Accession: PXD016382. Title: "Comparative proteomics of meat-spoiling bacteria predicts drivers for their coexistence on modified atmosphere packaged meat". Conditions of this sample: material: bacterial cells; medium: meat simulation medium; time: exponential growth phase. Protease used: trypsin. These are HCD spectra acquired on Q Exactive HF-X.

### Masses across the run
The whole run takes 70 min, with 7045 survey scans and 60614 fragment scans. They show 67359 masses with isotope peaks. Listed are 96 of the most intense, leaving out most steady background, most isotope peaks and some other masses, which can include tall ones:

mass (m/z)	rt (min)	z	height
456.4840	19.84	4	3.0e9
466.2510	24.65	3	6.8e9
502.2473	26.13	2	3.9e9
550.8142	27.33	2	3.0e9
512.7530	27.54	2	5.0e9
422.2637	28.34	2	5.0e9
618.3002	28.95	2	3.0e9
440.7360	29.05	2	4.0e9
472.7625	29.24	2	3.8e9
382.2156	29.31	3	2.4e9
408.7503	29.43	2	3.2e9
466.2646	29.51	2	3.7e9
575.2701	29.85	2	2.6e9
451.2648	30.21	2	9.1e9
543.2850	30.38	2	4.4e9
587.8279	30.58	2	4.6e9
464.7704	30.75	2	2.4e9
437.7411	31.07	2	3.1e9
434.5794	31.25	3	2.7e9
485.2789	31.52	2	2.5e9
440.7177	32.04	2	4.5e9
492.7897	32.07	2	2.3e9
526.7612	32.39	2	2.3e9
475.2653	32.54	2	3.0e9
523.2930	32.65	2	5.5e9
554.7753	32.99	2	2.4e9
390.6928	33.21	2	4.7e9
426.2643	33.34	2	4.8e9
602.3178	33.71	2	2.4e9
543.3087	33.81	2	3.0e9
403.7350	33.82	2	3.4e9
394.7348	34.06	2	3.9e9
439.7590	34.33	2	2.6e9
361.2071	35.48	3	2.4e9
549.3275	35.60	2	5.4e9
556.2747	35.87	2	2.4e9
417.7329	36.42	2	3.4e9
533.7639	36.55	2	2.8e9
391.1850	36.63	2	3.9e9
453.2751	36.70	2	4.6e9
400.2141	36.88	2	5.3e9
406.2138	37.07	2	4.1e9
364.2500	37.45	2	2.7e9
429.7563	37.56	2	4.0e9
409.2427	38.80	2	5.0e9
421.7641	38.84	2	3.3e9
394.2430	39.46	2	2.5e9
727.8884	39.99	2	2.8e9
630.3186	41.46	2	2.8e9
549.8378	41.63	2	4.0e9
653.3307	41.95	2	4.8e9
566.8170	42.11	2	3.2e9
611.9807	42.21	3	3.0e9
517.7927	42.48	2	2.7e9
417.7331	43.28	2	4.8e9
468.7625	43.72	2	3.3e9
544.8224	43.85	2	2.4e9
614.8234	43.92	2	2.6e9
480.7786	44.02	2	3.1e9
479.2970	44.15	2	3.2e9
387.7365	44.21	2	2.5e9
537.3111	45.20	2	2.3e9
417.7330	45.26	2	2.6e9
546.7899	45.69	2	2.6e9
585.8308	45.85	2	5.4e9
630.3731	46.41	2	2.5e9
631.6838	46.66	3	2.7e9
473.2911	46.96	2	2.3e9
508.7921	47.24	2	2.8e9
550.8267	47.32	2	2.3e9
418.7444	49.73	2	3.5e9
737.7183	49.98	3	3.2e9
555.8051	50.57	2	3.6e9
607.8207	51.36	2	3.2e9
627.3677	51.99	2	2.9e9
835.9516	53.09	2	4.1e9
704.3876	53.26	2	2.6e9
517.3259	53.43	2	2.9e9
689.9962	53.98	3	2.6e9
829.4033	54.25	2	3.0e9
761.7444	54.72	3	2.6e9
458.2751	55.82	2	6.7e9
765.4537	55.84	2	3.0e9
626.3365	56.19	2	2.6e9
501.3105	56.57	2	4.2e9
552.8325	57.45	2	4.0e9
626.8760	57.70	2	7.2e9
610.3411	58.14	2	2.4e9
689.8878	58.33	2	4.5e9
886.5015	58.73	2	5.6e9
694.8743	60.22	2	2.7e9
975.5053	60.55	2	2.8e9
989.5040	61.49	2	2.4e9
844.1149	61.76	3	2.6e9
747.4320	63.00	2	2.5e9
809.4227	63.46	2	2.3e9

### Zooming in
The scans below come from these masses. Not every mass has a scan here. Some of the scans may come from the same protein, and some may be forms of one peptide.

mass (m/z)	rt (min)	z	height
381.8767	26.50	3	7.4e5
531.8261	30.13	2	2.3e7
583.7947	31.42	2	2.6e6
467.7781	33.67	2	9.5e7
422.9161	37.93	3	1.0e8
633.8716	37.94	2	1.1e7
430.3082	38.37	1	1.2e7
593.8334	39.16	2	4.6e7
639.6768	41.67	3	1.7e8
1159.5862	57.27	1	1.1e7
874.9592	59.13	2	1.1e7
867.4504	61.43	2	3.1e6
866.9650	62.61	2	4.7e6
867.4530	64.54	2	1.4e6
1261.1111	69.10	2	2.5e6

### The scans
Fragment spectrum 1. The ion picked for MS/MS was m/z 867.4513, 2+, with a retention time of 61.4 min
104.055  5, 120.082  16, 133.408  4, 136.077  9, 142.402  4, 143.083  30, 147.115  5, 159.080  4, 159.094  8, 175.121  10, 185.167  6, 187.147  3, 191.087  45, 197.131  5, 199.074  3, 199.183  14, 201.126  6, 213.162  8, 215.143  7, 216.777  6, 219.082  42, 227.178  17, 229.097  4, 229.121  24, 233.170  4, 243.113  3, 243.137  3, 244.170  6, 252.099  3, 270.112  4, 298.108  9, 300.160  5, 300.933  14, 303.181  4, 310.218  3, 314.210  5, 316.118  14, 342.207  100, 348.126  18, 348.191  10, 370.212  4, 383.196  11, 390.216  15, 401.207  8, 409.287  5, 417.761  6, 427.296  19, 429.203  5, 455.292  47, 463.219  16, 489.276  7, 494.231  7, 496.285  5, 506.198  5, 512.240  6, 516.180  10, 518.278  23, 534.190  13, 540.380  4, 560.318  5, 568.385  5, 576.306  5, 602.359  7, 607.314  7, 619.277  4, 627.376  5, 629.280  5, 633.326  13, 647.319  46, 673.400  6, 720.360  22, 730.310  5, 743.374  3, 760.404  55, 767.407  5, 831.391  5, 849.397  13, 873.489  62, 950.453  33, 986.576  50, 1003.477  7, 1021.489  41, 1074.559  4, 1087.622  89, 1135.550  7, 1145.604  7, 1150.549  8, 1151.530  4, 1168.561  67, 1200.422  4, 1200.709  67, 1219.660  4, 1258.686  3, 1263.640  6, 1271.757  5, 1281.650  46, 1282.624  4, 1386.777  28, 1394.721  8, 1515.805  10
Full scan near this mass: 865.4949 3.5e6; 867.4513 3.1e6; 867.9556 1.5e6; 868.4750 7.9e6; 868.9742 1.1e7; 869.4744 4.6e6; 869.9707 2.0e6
Shortlist:
#1 SMEN[+0.9840]ALTLLLEQSQR (0.99)
Fragment ions: y1+ = 175.121, y2+ = 303.181, y3+ = 390.216, y4+ = 518.278, y5+ = 647.319, y6+ = 760.404, y7+ = 873.489, y8+ = 986.576, y9+ = 1087.622, y10+ = 1200.709, y11+ = 1271.757, y12+ = 1386.777, b2+ = 219.082, b3+ = 348.126, b5+ = 534.190, y6-NH3+ = 743.374, y11-H2O++ = 627.376, b5-H2O+ = 516.180, b7-H2O+ = 730.310, a2+ = 191.087, a5+ = 506.198, internal-LT-CO = 187.147, internal-LT-H2O = 197.131, internal-LL-CO = 199.183, internal-LT = 215.143, internal-LL = 227.178, internal-LE = 243.137, internal-EN[+0.9840]A-H2O = 298.108, internal-N[+0.9840]AL = 300.160, internal-EN[+0.9840]A = 316.118, internal-N[+0.9840]ALT = 401.207, internal-EN[+0.9840]AL = 429.203, immonium M = 104.055

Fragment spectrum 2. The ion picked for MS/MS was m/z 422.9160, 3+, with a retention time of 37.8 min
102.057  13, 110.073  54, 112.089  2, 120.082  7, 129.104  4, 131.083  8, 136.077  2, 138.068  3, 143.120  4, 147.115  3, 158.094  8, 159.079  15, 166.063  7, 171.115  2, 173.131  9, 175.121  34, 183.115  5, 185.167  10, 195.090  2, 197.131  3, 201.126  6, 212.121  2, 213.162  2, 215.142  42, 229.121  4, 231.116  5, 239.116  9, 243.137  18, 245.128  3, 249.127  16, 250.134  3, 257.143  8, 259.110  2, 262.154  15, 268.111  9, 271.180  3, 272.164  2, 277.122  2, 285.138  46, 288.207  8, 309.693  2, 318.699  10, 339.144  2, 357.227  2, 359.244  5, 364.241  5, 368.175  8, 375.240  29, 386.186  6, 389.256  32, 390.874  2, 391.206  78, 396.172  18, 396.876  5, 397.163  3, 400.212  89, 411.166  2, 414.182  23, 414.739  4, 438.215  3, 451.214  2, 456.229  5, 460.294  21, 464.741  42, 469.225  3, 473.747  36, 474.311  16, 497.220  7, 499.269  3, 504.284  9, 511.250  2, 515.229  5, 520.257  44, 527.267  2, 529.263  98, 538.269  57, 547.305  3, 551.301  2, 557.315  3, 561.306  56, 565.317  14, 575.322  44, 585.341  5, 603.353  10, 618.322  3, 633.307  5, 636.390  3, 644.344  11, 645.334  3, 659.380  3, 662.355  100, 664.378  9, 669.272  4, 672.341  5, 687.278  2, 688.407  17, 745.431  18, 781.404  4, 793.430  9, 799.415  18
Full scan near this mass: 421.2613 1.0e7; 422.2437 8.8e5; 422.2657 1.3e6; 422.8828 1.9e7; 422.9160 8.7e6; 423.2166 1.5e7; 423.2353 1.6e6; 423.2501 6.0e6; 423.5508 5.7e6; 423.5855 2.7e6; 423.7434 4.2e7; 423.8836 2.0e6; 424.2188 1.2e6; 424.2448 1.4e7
Shortlist:
#1 LIHGSGVEVLSR (0.99)
Fragment ions: y1+ = 175.121, y2+ = 262.154, y3+ = 375.240, y4+ = 474.311, y5+ = 603.353, b3+ = 364.241, b6+ = 565.317, b8+ = 793.430, y1-NH3+ = 158.094, y2-NH3+ = 245.128, y3-H2O+ = 357.227, y5-H2O+ = 585.341, y8-H2O++ = 414.739, b6-H2O+ = 547.305, immonium E = 102.057, immonium H = 110.073, immonium R-NH3 = 112.089
Probably mixed in: TGLDTALR, 2+, precursor 423.74. Ions: b2+ = 159.079, b3+ = 272.164, y2+ = 288.207, y3+ = 359.244, y4+ = 460.294, y5+ = 575.322, y6+ = 688.407, y7+ = 745.431

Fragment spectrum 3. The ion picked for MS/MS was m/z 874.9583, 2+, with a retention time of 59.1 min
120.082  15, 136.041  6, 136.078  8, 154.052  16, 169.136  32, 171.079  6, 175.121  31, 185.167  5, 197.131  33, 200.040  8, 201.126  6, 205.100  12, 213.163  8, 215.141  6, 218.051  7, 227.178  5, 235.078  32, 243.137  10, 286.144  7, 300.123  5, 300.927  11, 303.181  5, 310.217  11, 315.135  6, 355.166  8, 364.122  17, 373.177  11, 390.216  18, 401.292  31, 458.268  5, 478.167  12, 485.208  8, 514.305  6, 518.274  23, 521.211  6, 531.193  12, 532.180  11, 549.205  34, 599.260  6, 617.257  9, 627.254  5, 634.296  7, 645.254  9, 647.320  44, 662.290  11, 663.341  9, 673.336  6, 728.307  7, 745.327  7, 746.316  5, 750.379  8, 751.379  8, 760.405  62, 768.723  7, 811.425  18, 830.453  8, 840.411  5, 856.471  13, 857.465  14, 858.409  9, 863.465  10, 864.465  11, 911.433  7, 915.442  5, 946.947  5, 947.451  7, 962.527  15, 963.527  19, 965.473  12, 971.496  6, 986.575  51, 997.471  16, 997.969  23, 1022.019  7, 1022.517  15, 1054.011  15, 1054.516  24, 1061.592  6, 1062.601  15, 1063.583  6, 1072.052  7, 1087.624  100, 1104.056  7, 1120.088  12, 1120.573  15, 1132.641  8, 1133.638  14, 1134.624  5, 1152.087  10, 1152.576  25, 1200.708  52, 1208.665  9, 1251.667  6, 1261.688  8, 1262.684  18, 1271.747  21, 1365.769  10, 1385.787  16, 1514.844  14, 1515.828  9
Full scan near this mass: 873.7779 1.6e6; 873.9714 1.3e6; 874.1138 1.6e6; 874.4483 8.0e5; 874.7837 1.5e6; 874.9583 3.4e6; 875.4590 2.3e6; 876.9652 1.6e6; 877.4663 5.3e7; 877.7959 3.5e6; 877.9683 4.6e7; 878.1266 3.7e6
Against scan 1, this peptide measures about 15.01 Da heavier. The peaks in common include that scan's y3+, y4+, y5+, y6+, y8+, y9+, y10+ and y11+. Moved by the same mass: scan 1's b5+ to 549.205.
Shortlist:
#1 SM[+15.9949]ENALTLLLEQSQR (0.99)
Fragment ions: y1+ = 175.121, y2+ = 303.181, y3+ = 390.216, y4+ = 518.274, y5+ = 647.320, y6+ = 760.405, y8+ = 986.575, y9+ = 1087.624, y10+ = 1200.708, y11+ = 1271.747, y12+ = 1385.787, y13+ = 1514.844, b2+ = 235.078, b3+ = 364.122, b4+ = 478.167, b5+ = 549.205, b6+ = 662.290, y7-NH3+ = 856.471, b2-CH4SO+ = 171.079, b3-CH4SO+ = 300.123, b5-CH4SO+ = 485.208, b5-H2O+ = 531.193, b5-NH3+ = 532.180, b7-H2O+ = 745.327, b7-NH3+ = 746.316, b8-H2O+ = 858.409, b9-H2O+ = 971.496, a5+ = 521.211, a6+ = 634.296, internal-LT-H2O = 197.131, internal-LT = 215.141, internal-LL = 227.178, internal-LE = 243.137, internal-ENA = 315.135

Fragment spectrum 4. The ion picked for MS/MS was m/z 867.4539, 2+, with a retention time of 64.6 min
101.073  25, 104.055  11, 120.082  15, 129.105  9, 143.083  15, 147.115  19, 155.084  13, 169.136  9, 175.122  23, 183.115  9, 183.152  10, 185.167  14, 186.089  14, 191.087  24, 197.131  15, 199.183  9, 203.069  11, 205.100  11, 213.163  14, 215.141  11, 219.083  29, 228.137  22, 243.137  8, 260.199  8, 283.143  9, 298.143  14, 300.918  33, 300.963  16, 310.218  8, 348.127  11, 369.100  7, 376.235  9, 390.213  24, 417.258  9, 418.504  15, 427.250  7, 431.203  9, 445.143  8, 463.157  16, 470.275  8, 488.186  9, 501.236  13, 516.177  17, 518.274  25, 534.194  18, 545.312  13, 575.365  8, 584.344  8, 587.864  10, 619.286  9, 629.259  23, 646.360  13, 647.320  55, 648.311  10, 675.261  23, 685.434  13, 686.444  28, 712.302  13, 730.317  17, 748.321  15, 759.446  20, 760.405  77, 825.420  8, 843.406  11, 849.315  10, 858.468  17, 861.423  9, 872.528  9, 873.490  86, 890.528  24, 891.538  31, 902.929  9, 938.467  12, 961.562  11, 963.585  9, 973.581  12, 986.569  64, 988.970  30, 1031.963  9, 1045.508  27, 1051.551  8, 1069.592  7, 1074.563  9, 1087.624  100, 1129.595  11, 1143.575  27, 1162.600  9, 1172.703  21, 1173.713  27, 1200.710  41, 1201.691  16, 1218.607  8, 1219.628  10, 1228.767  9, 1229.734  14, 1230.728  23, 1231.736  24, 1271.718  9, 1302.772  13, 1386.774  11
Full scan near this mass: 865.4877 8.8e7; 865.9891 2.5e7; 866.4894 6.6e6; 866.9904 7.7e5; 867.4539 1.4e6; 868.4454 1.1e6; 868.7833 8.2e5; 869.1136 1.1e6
Same precursor as scan 1, but 3 min later. The peaks in common include that scan's y4+, y5+, y6+, y7+, y8+, y9+, y10+ and y12+.
Shortlist:
#1 SMEN[+0.9840]ALTLLLEQSQR (0.99)
Fragment ions: y1+ = 175.122, y3+ = 390.213, y4+ = 518.274, y5+ = 647.320, y6+ = 760.405, y7+ = 873.490, y8+ = 986.569, y9+ = 1087.624, y10+ = 1200.710, y12+ = 1386.774, b2+ = 219.083, b3+ = 348.127, b4+ = 463.157, b5+ = 534.194, b7+ = 748.321, b4-H2O+ = 445.143, b5-H2O+ = 516.177, b7-H2O+ = 730.317, b8-H2O+ = 843.406, a2+ = 191.087, internal-LT-H2O = 197.131, internal-LT = 215.141, internal-LE = 243.137, immonium Q = 101.073, immonium M = 104.055

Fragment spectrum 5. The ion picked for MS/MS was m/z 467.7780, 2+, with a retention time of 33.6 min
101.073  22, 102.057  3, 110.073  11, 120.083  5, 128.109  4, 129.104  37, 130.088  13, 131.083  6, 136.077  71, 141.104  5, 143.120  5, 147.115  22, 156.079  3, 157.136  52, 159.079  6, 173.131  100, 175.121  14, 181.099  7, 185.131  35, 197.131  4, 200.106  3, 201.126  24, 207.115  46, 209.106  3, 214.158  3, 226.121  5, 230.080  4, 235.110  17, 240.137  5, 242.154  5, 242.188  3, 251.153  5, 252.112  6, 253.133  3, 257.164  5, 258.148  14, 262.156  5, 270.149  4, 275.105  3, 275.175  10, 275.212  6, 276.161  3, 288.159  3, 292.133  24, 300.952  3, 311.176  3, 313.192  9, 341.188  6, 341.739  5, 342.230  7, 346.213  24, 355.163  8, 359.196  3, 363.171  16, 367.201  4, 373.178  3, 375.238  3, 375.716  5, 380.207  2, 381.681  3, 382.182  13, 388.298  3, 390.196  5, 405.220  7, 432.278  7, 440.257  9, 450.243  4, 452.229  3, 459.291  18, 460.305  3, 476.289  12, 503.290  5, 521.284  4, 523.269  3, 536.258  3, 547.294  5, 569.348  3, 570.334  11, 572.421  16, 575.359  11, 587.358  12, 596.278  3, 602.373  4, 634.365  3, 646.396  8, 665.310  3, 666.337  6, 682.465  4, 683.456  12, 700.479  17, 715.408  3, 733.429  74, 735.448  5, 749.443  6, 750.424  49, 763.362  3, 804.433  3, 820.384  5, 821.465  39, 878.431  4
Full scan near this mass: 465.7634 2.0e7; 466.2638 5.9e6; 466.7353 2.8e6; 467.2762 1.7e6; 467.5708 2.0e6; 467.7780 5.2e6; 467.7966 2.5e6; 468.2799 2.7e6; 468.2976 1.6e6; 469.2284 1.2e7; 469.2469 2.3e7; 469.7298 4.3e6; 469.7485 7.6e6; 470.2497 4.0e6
Shortlist:
#1 IAYQIAQK (0.99)
Fragment ions: y1+ = 147.115, y2+ = 275.175, y3+ = 346.213, y5+ = 587.358, y6+ = 750.424, y6++ = 375.716, y7+ = 821.465, b2+ = 185.131, y1-H2O+ = 129.104, y1-NH3+ = 130.088, y2-H2O+ = 257.164, y2-NH3+ = 258.148, y5-NH3+ = 570.334, y6-NH3++ = 367.201, y7-NH3+ = 804.433, a2+ = 157.136, internal-QIA = 313.192, internal-AYQ = 363.171, internal-YQI = 405.220, immonium Q = 101.073, immonium Y = 136.077

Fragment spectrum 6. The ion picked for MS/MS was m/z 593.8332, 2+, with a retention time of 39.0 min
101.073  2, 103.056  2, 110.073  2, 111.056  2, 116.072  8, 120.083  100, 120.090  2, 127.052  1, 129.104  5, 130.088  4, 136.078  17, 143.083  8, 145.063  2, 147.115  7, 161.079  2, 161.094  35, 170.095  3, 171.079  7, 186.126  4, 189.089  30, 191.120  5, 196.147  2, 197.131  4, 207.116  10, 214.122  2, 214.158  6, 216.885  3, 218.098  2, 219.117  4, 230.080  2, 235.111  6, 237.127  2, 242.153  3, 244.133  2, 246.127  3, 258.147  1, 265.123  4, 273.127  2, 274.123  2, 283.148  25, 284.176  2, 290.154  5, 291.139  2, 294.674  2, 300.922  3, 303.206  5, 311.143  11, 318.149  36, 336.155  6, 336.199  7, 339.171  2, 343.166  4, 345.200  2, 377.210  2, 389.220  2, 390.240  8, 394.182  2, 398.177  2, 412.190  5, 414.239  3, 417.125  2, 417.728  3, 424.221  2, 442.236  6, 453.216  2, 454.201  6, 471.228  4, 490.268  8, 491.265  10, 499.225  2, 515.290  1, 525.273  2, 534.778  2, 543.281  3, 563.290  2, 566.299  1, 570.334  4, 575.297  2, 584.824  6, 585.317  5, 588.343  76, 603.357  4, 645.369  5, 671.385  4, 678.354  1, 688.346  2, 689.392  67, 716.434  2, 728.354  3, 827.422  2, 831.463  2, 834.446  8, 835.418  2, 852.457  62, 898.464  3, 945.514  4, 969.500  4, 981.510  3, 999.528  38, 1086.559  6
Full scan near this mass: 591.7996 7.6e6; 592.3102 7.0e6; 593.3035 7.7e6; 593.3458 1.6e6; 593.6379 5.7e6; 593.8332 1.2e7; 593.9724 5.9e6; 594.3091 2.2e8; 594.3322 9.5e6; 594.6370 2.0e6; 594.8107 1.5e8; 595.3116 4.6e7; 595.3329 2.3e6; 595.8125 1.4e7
Shortlist:
#1 QINDLITNQK (0.90)
Fragment ions: y1+ = 147.115, y3+ = 389.220, y4+ = 490.268, y5+ = 603.357, y6+ = 716.434, y7+ = 831.463, y8+ = 945.514, b2+ = 242.153, b4+ = 471.228, y1-H2O+ = 129.104, y1-NH3+ = 130.088, y2-NH3+ = 258.147, b3-NH3+ = 339.171, b4-H2O+ = 453.216, b4-NH3+ = 454.201, b5-H2O+ = 566.299, a1+ = 101.073, a2+ = 214.158, parent-H2O++ = 584.824, parent-NH3++ = 585.317
Probably mixed in: TSFYTPTSGVK, 2+, precursor 594.31. Ions: b2+ = 189.089, y3+ = 303.206, y4+ = 390.240, b4+ = 499.225, y6+ = 588.343, y7+ = 689.392, y8+ = 852.457, y9+ = 999.528, y10+ = 1086.559

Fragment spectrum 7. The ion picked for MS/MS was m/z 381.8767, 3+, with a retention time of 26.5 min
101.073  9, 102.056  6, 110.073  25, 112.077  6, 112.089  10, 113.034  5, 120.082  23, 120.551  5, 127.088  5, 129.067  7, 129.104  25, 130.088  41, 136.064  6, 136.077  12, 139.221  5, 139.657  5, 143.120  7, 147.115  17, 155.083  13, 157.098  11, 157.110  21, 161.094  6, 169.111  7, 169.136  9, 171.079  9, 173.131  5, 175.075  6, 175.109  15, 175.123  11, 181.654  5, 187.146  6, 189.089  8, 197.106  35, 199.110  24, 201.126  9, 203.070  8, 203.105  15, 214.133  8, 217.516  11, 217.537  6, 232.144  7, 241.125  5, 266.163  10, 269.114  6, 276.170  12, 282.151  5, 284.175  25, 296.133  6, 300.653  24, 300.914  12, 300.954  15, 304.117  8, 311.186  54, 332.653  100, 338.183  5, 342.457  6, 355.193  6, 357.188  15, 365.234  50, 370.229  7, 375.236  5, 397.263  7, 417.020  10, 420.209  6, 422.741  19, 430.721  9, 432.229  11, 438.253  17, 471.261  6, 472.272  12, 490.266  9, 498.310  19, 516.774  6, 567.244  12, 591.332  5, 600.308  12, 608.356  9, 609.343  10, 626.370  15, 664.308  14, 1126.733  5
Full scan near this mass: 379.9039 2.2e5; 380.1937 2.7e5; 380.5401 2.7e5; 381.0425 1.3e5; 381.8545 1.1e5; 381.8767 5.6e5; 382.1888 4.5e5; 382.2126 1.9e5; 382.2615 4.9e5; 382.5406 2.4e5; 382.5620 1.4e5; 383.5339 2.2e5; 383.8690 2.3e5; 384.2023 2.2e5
Shortlist:
#1 TTSDIQTIHK (0.99)
Fragment ions: y1+ = 147.115, y2+ = 284.175, y3+ = 397.263, y4+ = 498.310, y5+ = 626.370, y6++ = 370.229, y8++ = 471.261, b2+ = 203.105, y1-H2O+ = 129.104, y1-NH3+ = 130.088, y2-H2O+ = 266.163, y5-H2O+ = 608.356, y5-NH3+ = 609.343, a2+ = 175.109, immonium Q = 101.073, immonium H = 110.073

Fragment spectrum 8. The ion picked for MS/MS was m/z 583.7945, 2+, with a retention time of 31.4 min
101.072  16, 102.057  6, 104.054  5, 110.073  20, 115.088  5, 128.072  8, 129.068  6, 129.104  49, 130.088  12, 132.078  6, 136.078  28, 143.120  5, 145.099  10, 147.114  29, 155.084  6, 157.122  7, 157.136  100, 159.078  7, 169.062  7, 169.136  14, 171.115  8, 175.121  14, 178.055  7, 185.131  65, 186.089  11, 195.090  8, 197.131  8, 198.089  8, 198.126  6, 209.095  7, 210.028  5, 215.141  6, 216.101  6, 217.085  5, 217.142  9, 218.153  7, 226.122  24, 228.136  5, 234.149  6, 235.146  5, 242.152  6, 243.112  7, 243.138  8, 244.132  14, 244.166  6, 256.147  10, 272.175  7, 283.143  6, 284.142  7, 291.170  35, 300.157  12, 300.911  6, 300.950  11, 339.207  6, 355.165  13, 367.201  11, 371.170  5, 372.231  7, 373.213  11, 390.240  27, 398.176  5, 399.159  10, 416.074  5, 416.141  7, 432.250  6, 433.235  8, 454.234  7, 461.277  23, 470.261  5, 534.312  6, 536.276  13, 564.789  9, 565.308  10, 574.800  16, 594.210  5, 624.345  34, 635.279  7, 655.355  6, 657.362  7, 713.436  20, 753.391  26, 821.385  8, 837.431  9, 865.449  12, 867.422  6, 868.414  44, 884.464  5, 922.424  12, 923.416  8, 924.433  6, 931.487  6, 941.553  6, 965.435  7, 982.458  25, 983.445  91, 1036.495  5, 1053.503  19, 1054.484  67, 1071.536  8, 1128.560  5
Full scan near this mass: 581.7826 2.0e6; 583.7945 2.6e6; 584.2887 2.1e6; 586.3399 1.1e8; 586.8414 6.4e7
Shortlist:
#1 IADNEYAVGSK (0.99)
Fragment ions: y1+ = 147.114, y2+ = 234.149, y3+ = 291.170, y4+ = 390.240, y5+ = 461.277, y6+ = 624.345, y7+ = 753.391, y8+ = 867.422, y9+ = 982.458, y10+ = 1053.503, b2+ = 185.131, b3+ = 300.157, y1-H2O+ = 129.104, y1-NH3+ = 130.088, y4-H2O+ = 372.231, y4-NH3+ = 373.213, y9-NH3+ = 965.435, a2+ = 157.136, internal-VGS-H2O = 226.122, internal-AVG = 228.136, internal-VGS = 244.132, immonium E = 102.057, immonium Y = 136.078

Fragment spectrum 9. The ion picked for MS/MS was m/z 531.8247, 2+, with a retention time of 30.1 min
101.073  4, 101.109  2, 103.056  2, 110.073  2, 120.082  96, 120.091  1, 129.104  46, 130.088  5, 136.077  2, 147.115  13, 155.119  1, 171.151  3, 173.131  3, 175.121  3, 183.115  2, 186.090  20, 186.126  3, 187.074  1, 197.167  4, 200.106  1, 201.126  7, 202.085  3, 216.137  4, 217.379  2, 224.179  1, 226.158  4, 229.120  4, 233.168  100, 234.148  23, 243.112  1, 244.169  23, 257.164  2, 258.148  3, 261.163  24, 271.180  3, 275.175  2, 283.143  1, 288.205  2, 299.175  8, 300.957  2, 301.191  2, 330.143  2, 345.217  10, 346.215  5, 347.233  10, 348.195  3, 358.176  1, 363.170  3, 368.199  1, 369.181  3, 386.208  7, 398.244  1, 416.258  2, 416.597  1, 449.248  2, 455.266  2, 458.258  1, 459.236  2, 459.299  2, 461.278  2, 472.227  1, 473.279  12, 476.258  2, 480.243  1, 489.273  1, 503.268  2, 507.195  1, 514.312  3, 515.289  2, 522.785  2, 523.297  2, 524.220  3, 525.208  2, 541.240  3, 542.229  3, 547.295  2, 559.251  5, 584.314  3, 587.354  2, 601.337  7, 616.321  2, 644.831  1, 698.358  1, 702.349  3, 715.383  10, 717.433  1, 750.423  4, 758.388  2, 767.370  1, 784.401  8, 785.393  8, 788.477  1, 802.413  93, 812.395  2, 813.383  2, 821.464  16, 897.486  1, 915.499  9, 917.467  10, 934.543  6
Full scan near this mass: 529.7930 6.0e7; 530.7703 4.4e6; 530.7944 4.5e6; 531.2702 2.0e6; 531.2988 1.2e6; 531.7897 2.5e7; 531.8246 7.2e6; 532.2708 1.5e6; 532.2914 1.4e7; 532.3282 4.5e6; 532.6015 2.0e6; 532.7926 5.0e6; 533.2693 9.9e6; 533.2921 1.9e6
Against scan 5, this peptide measures about 128.09 Da heavier. Recurring here: that scan's y1+, y2+, y3+, y5+, y6+ and y7+.
Shortlist:
#1 KIAYQIAQK (0.90)
Fragment ions: y1+ = 147.115, y2+ = 275.175, y3+ = 346.215, y4+ = 459.299, y5+ = 587.354, y6+ = 750.423, y7+ = 821.464, y8+ = 934.543, b6+ = 717.433, b7+ = 788.477, y1-H2O+ = 129.104, y1-NH3+ = 130.088, y2-H2O+ = 257.164, y2-NH3+ = 258.148, b2-H2O+ = 224.179, a1+ = 101.109, immonium Q = 101.073, immonium Y = 136.077

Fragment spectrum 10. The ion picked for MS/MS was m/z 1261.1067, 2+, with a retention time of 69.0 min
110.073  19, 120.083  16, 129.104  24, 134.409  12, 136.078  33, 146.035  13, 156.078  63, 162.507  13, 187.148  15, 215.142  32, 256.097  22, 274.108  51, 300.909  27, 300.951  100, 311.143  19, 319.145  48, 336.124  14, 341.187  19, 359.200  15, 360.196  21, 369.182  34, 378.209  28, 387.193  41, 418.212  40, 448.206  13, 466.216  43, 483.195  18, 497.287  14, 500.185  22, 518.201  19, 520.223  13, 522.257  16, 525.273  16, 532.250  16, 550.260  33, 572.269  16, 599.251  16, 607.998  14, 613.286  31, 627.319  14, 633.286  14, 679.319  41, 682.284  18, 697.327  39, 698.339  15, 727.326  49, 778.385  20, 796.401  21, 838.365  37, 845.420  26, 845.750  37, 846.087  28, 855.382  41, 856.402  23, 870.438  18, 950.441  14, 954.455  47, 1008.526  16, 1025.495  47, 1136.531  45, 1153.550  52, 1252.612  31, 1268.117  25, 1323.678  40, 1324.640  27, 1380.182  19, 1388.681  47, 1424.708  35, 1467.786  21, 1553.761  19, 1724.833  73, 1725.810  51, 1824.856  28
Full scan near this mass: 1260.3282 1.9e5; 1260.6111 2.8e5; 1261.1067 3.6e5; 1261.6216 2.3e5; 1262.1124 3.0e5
Shortlist:
#1 GDTLYFVGN[+0.9840]ETAVQAVQNFFYH (0.85)
#2 GDTLYFVGNETAVQAVQNFFYH at M+1 (0.05)
Fragment ions, taking the likeliest candidate: y1+ = 156.078, y2+ = 319.145, y3+ = 466.216, y4+ = 613.286, y5+ = 727.326, y6+ = 855.382, y7+ = 954.455, y8+ = 1025.495, y9+ = 1153.550, y10+ = 1252.612, y11+ = 1323.678, y12+ = 1424.708, y13+ = 1553.761, y15+ = 1725.810, y16+ = 1824.856, b3+ = 274.108, b4+ = 387.193, b5+ = 550.260, b6+ = 697.327, b7+ = 796.401, y3-H2O+ = 448.206, y6-NH3+ = 838.365, y9-NH3+ = 1136.531, b3-H2O+ = 256.097, b4-H2O+ = 369.182, b5-H2O+ = 532.250, b6-H2O+ = 679.319, b7-H2O+ = 778.385, b9-H2O+ = 950.441, internal-TL-CO = 187.148, internal-TL = 215.142, internal-YF = 311.143, internal-TLY-H2O = 360.196, internal-TLY = 378.209, internal-TLYF = 525.273, immonium H = 110.073, immonium F = 120.083, immonium Y = 136.078

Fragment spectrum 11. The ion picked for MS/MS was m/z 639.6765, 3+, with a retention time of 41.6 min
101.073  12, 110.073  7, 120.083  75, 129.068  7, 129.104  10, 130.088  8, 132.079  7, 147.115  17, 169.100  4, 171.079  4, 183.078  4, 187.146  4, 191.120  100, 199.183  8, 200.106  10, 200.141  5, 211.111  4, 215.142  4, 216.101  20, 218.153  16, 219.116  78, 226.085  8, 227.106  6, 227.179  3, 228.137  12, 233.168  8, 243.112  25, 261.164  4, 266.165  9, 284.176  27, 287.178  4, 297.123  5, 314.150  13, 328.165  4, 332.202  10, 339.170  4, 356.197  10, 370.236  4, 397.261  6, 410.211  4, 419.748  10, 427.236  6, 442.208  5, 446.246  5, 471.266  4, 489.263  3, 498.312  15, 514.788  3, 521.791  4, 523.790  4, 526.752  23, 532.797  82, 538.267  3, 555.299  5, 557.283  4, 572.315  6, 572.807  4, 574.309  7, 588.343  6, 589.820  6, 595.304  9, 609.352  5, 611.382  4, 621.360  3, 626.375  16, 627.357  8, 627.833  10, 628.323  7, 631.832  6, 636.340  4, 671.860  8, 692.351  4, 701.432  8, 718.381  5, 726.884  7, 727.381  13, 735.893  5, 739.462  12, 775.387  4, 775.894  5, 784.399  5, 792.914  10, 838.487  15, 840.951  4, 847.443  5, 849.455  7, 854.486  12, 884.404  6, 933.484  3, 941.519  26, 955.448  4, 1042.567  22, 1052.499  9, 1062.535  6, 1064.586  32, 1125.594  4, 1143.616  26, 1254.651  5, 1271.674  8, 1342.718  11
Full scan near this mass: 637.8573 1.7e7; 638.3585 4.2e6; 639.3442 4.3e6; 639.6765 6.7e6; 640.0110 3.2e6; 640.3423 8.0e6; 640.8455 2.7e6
Shortlist:
#1 AFLNQAQTTSDIQTIHK at M+1 (0.99)
Fragment ions: y1+ = 147.115, y2+ = 284.176, y3+ = 397.261, y4+ = 498.312, y5+ = 626.375, y6+ = 739.462, y6++ = 370.236, y7+ = 854.486, y8+ = 941.519, y8++ = 471.266, y9+ = 1042.567, y9++ = 521.791, y10+ = 1143.616, y10++ = 572.315, y11+ = 1271.674, y11++ = 636.340, y12+ = 1342.718, y12++ = 671.860, y13++ = 735.893, y14++ = 792.914, y15++ = 849.455, b2+ = 219.116, b3+ = 332.202, b4+ = 446.246, b5+ = 574.309, b10+ = 1062.535, y1-H2O+ = 129.104, y1-NH3+ = 130.088, y2-H2O+ = 266.165, y11-NH3+ = 1254.651, y11-NH3++ = 627.833, y13-H2O++ = 726.884, y13-NH3++ = 727.381, y14-NH3++ = 784.399, y15-NH3++ = 840.951, b5-NH3+ = 557.283, b6-NH3+ = 628.323, a2+ = 191.120, internal-TI-CO = 187.146, internal-QA = 200.106, internal-LN-CO = 200.141, internal-TI = 215.142, internal-LN = 228.137, internal-FL-CO = 233.168, internal-NQ = 243.112, internal-FL = 261.164, internal-NQA = 314.150, internal-QAQ = 328.165, internal-LNQ = 356.197, internal-LNQA = 427.236, internal-NQAQ = 442.208, immonium Q = 101.073, immonium H = 110.073, immonium F = 120.083

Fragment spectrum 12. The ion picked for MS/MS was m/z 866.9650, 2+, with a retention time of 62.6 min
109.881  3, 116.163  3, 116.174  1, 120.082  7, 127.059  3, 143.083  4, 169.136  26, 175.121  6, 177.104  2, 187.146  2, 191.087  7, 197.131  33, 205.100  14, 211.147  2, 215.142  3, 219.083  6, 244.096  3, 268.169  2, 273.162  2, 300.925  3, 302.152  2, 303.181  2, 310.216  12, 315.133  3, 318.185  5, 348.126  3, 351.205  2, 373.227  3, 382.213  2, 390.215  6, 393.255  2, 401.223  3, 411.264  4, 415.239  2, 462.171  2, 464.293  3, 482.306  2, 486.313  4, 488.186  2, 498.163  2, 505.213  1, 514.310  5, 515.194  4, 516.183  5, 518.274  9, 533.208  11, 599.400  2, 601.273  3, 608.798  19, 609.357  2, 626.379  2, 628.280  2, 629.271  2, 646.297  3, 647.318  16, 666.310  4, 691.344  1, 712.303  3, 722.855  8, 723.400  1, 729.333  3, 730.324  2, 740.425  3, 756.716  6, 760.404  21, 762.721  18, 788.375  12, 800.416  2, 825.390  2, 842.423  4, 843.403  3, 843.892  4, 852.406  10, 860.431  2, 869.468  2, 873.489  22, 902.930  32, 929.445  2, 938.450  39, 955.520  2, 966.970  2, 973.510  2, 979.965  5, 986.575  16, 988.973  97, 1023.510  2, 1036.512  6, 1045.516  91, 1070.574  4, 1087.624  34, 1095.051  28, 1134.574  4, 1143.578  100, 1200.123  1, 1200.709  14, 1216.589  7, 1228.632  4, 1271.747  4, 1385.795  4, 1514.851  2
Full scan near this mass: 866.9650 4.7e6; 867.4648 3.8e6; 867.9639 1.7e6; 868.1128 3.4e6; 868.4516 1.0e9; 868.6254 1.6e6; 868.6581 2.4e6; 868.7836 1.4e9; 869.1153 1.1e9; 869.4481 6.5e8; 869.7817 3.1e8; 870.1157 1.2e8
Against scan 1, the neutral mass is about 0.97 Da lighter. Recurring here: scan 1's y4+, y5+, y6+, y7+, y8+, y9+, y10+ and y11+. Shifted by that mass: that scan's b5+ to 533.208, y12+ to 1385.795.
Shortlist:
#1 SMENALTLLLEQSQR (0.90)
Fragment ions: y1+ = 175.121, y2+ = 303.181, y3+ = 390.215, y4+ = 518.274, y5+ = 647.318, y6+ = 760.404, y7+ = 873.489, y8+ = 986.575, y9+ = 1087.624, y10+ = 1200.709, y11+ = 1271.747, y12+ = 1385.795, b2+ = 219.083, b3+ = 348.126, b4+ = 462.171, b5+ = 533.208, b6+ = 646.297, b8+ = 860.431, b9+ = 973.510, b5-H2O+ = 515.194, b5-NH3+ = 516.183, b6-H2O+ = 628.280, b6-NH3+ = 629.271, b7-H2O+ = 729.333, b8-H2O+ = 842.423, b8-NH3+ = 843.403, a2+ = 191.087, a5+ = 505.213, internal-ENA = 315.133

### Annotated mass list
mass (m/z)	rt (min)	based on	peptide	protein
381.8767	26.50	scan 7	TTSDIQTIHK	GntR family transcriptional regulator (A0A9Q3XTR1)
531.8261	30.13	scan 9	KIAYQIAQK	GntR family transcriptional regulator (A0A9Q3XTR1)
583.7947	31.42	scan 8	IADNEYAVGSK	GntR family transcriptional regulator (A0A9Q3XTR1)
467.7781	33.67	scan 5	IAYQIAQK	GntR family transcriptional regulator (A0A9Q3XTR1)
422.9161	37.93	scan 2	LIHGSGVEVLSR	GntR family transcriptional regulator (A0A9Q3XTR1)
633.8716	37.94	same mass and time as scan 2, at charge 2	LIHGSGVEVLSR	GntR family transcriptional regulator (A0A9Q3XTR1)
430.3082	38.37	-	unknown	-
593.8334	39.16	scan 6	QINDLITNQK	GntR family transcriptional regulator (A0A9Q3XTR1)
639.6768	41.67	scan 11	AFLNQAQTTSDIQTIHK at M+1	GntR family transcriptional regulator (A0A9Q3XTR1)
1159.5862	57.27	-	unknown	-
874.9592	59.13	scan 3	SM[+15.9949]ENALTLLLEQSQR	GntR family transcriptional regulator (A0A9Q3XTR1)
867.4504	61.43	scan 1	SMEN[+0.9840]ALTLLLEQSQR	GntR family transcriptional regulator (A0A9Q3XTR1)
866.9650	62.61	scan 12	SMENALTLLLEQSQR	GntR family transcriptional regulator (A0A9Q3XTR1)
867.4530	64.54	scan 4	SMEN[+0.9840]ALTLLLEQSQR	GntR family transcriptional regulator (A0A9Q3XTR1)
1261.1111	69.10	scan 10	GDTLYFVGN[+0.9840]ETAVQAVQNFFYH	GntR family transcriptional regulator (A0A9Q3XTR1)

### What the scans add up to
- Scans 1, 2, 3, 4, 5, 6, 7, 8, 9, 10, 11 and 12: 9 peptides of GntR family transcriptional regulator (C122C_1105, A0A9Q3XTR1). These scans cover residues 11-30, 63-74, 79-105, 110-124 and 184-205 of its 205 residues.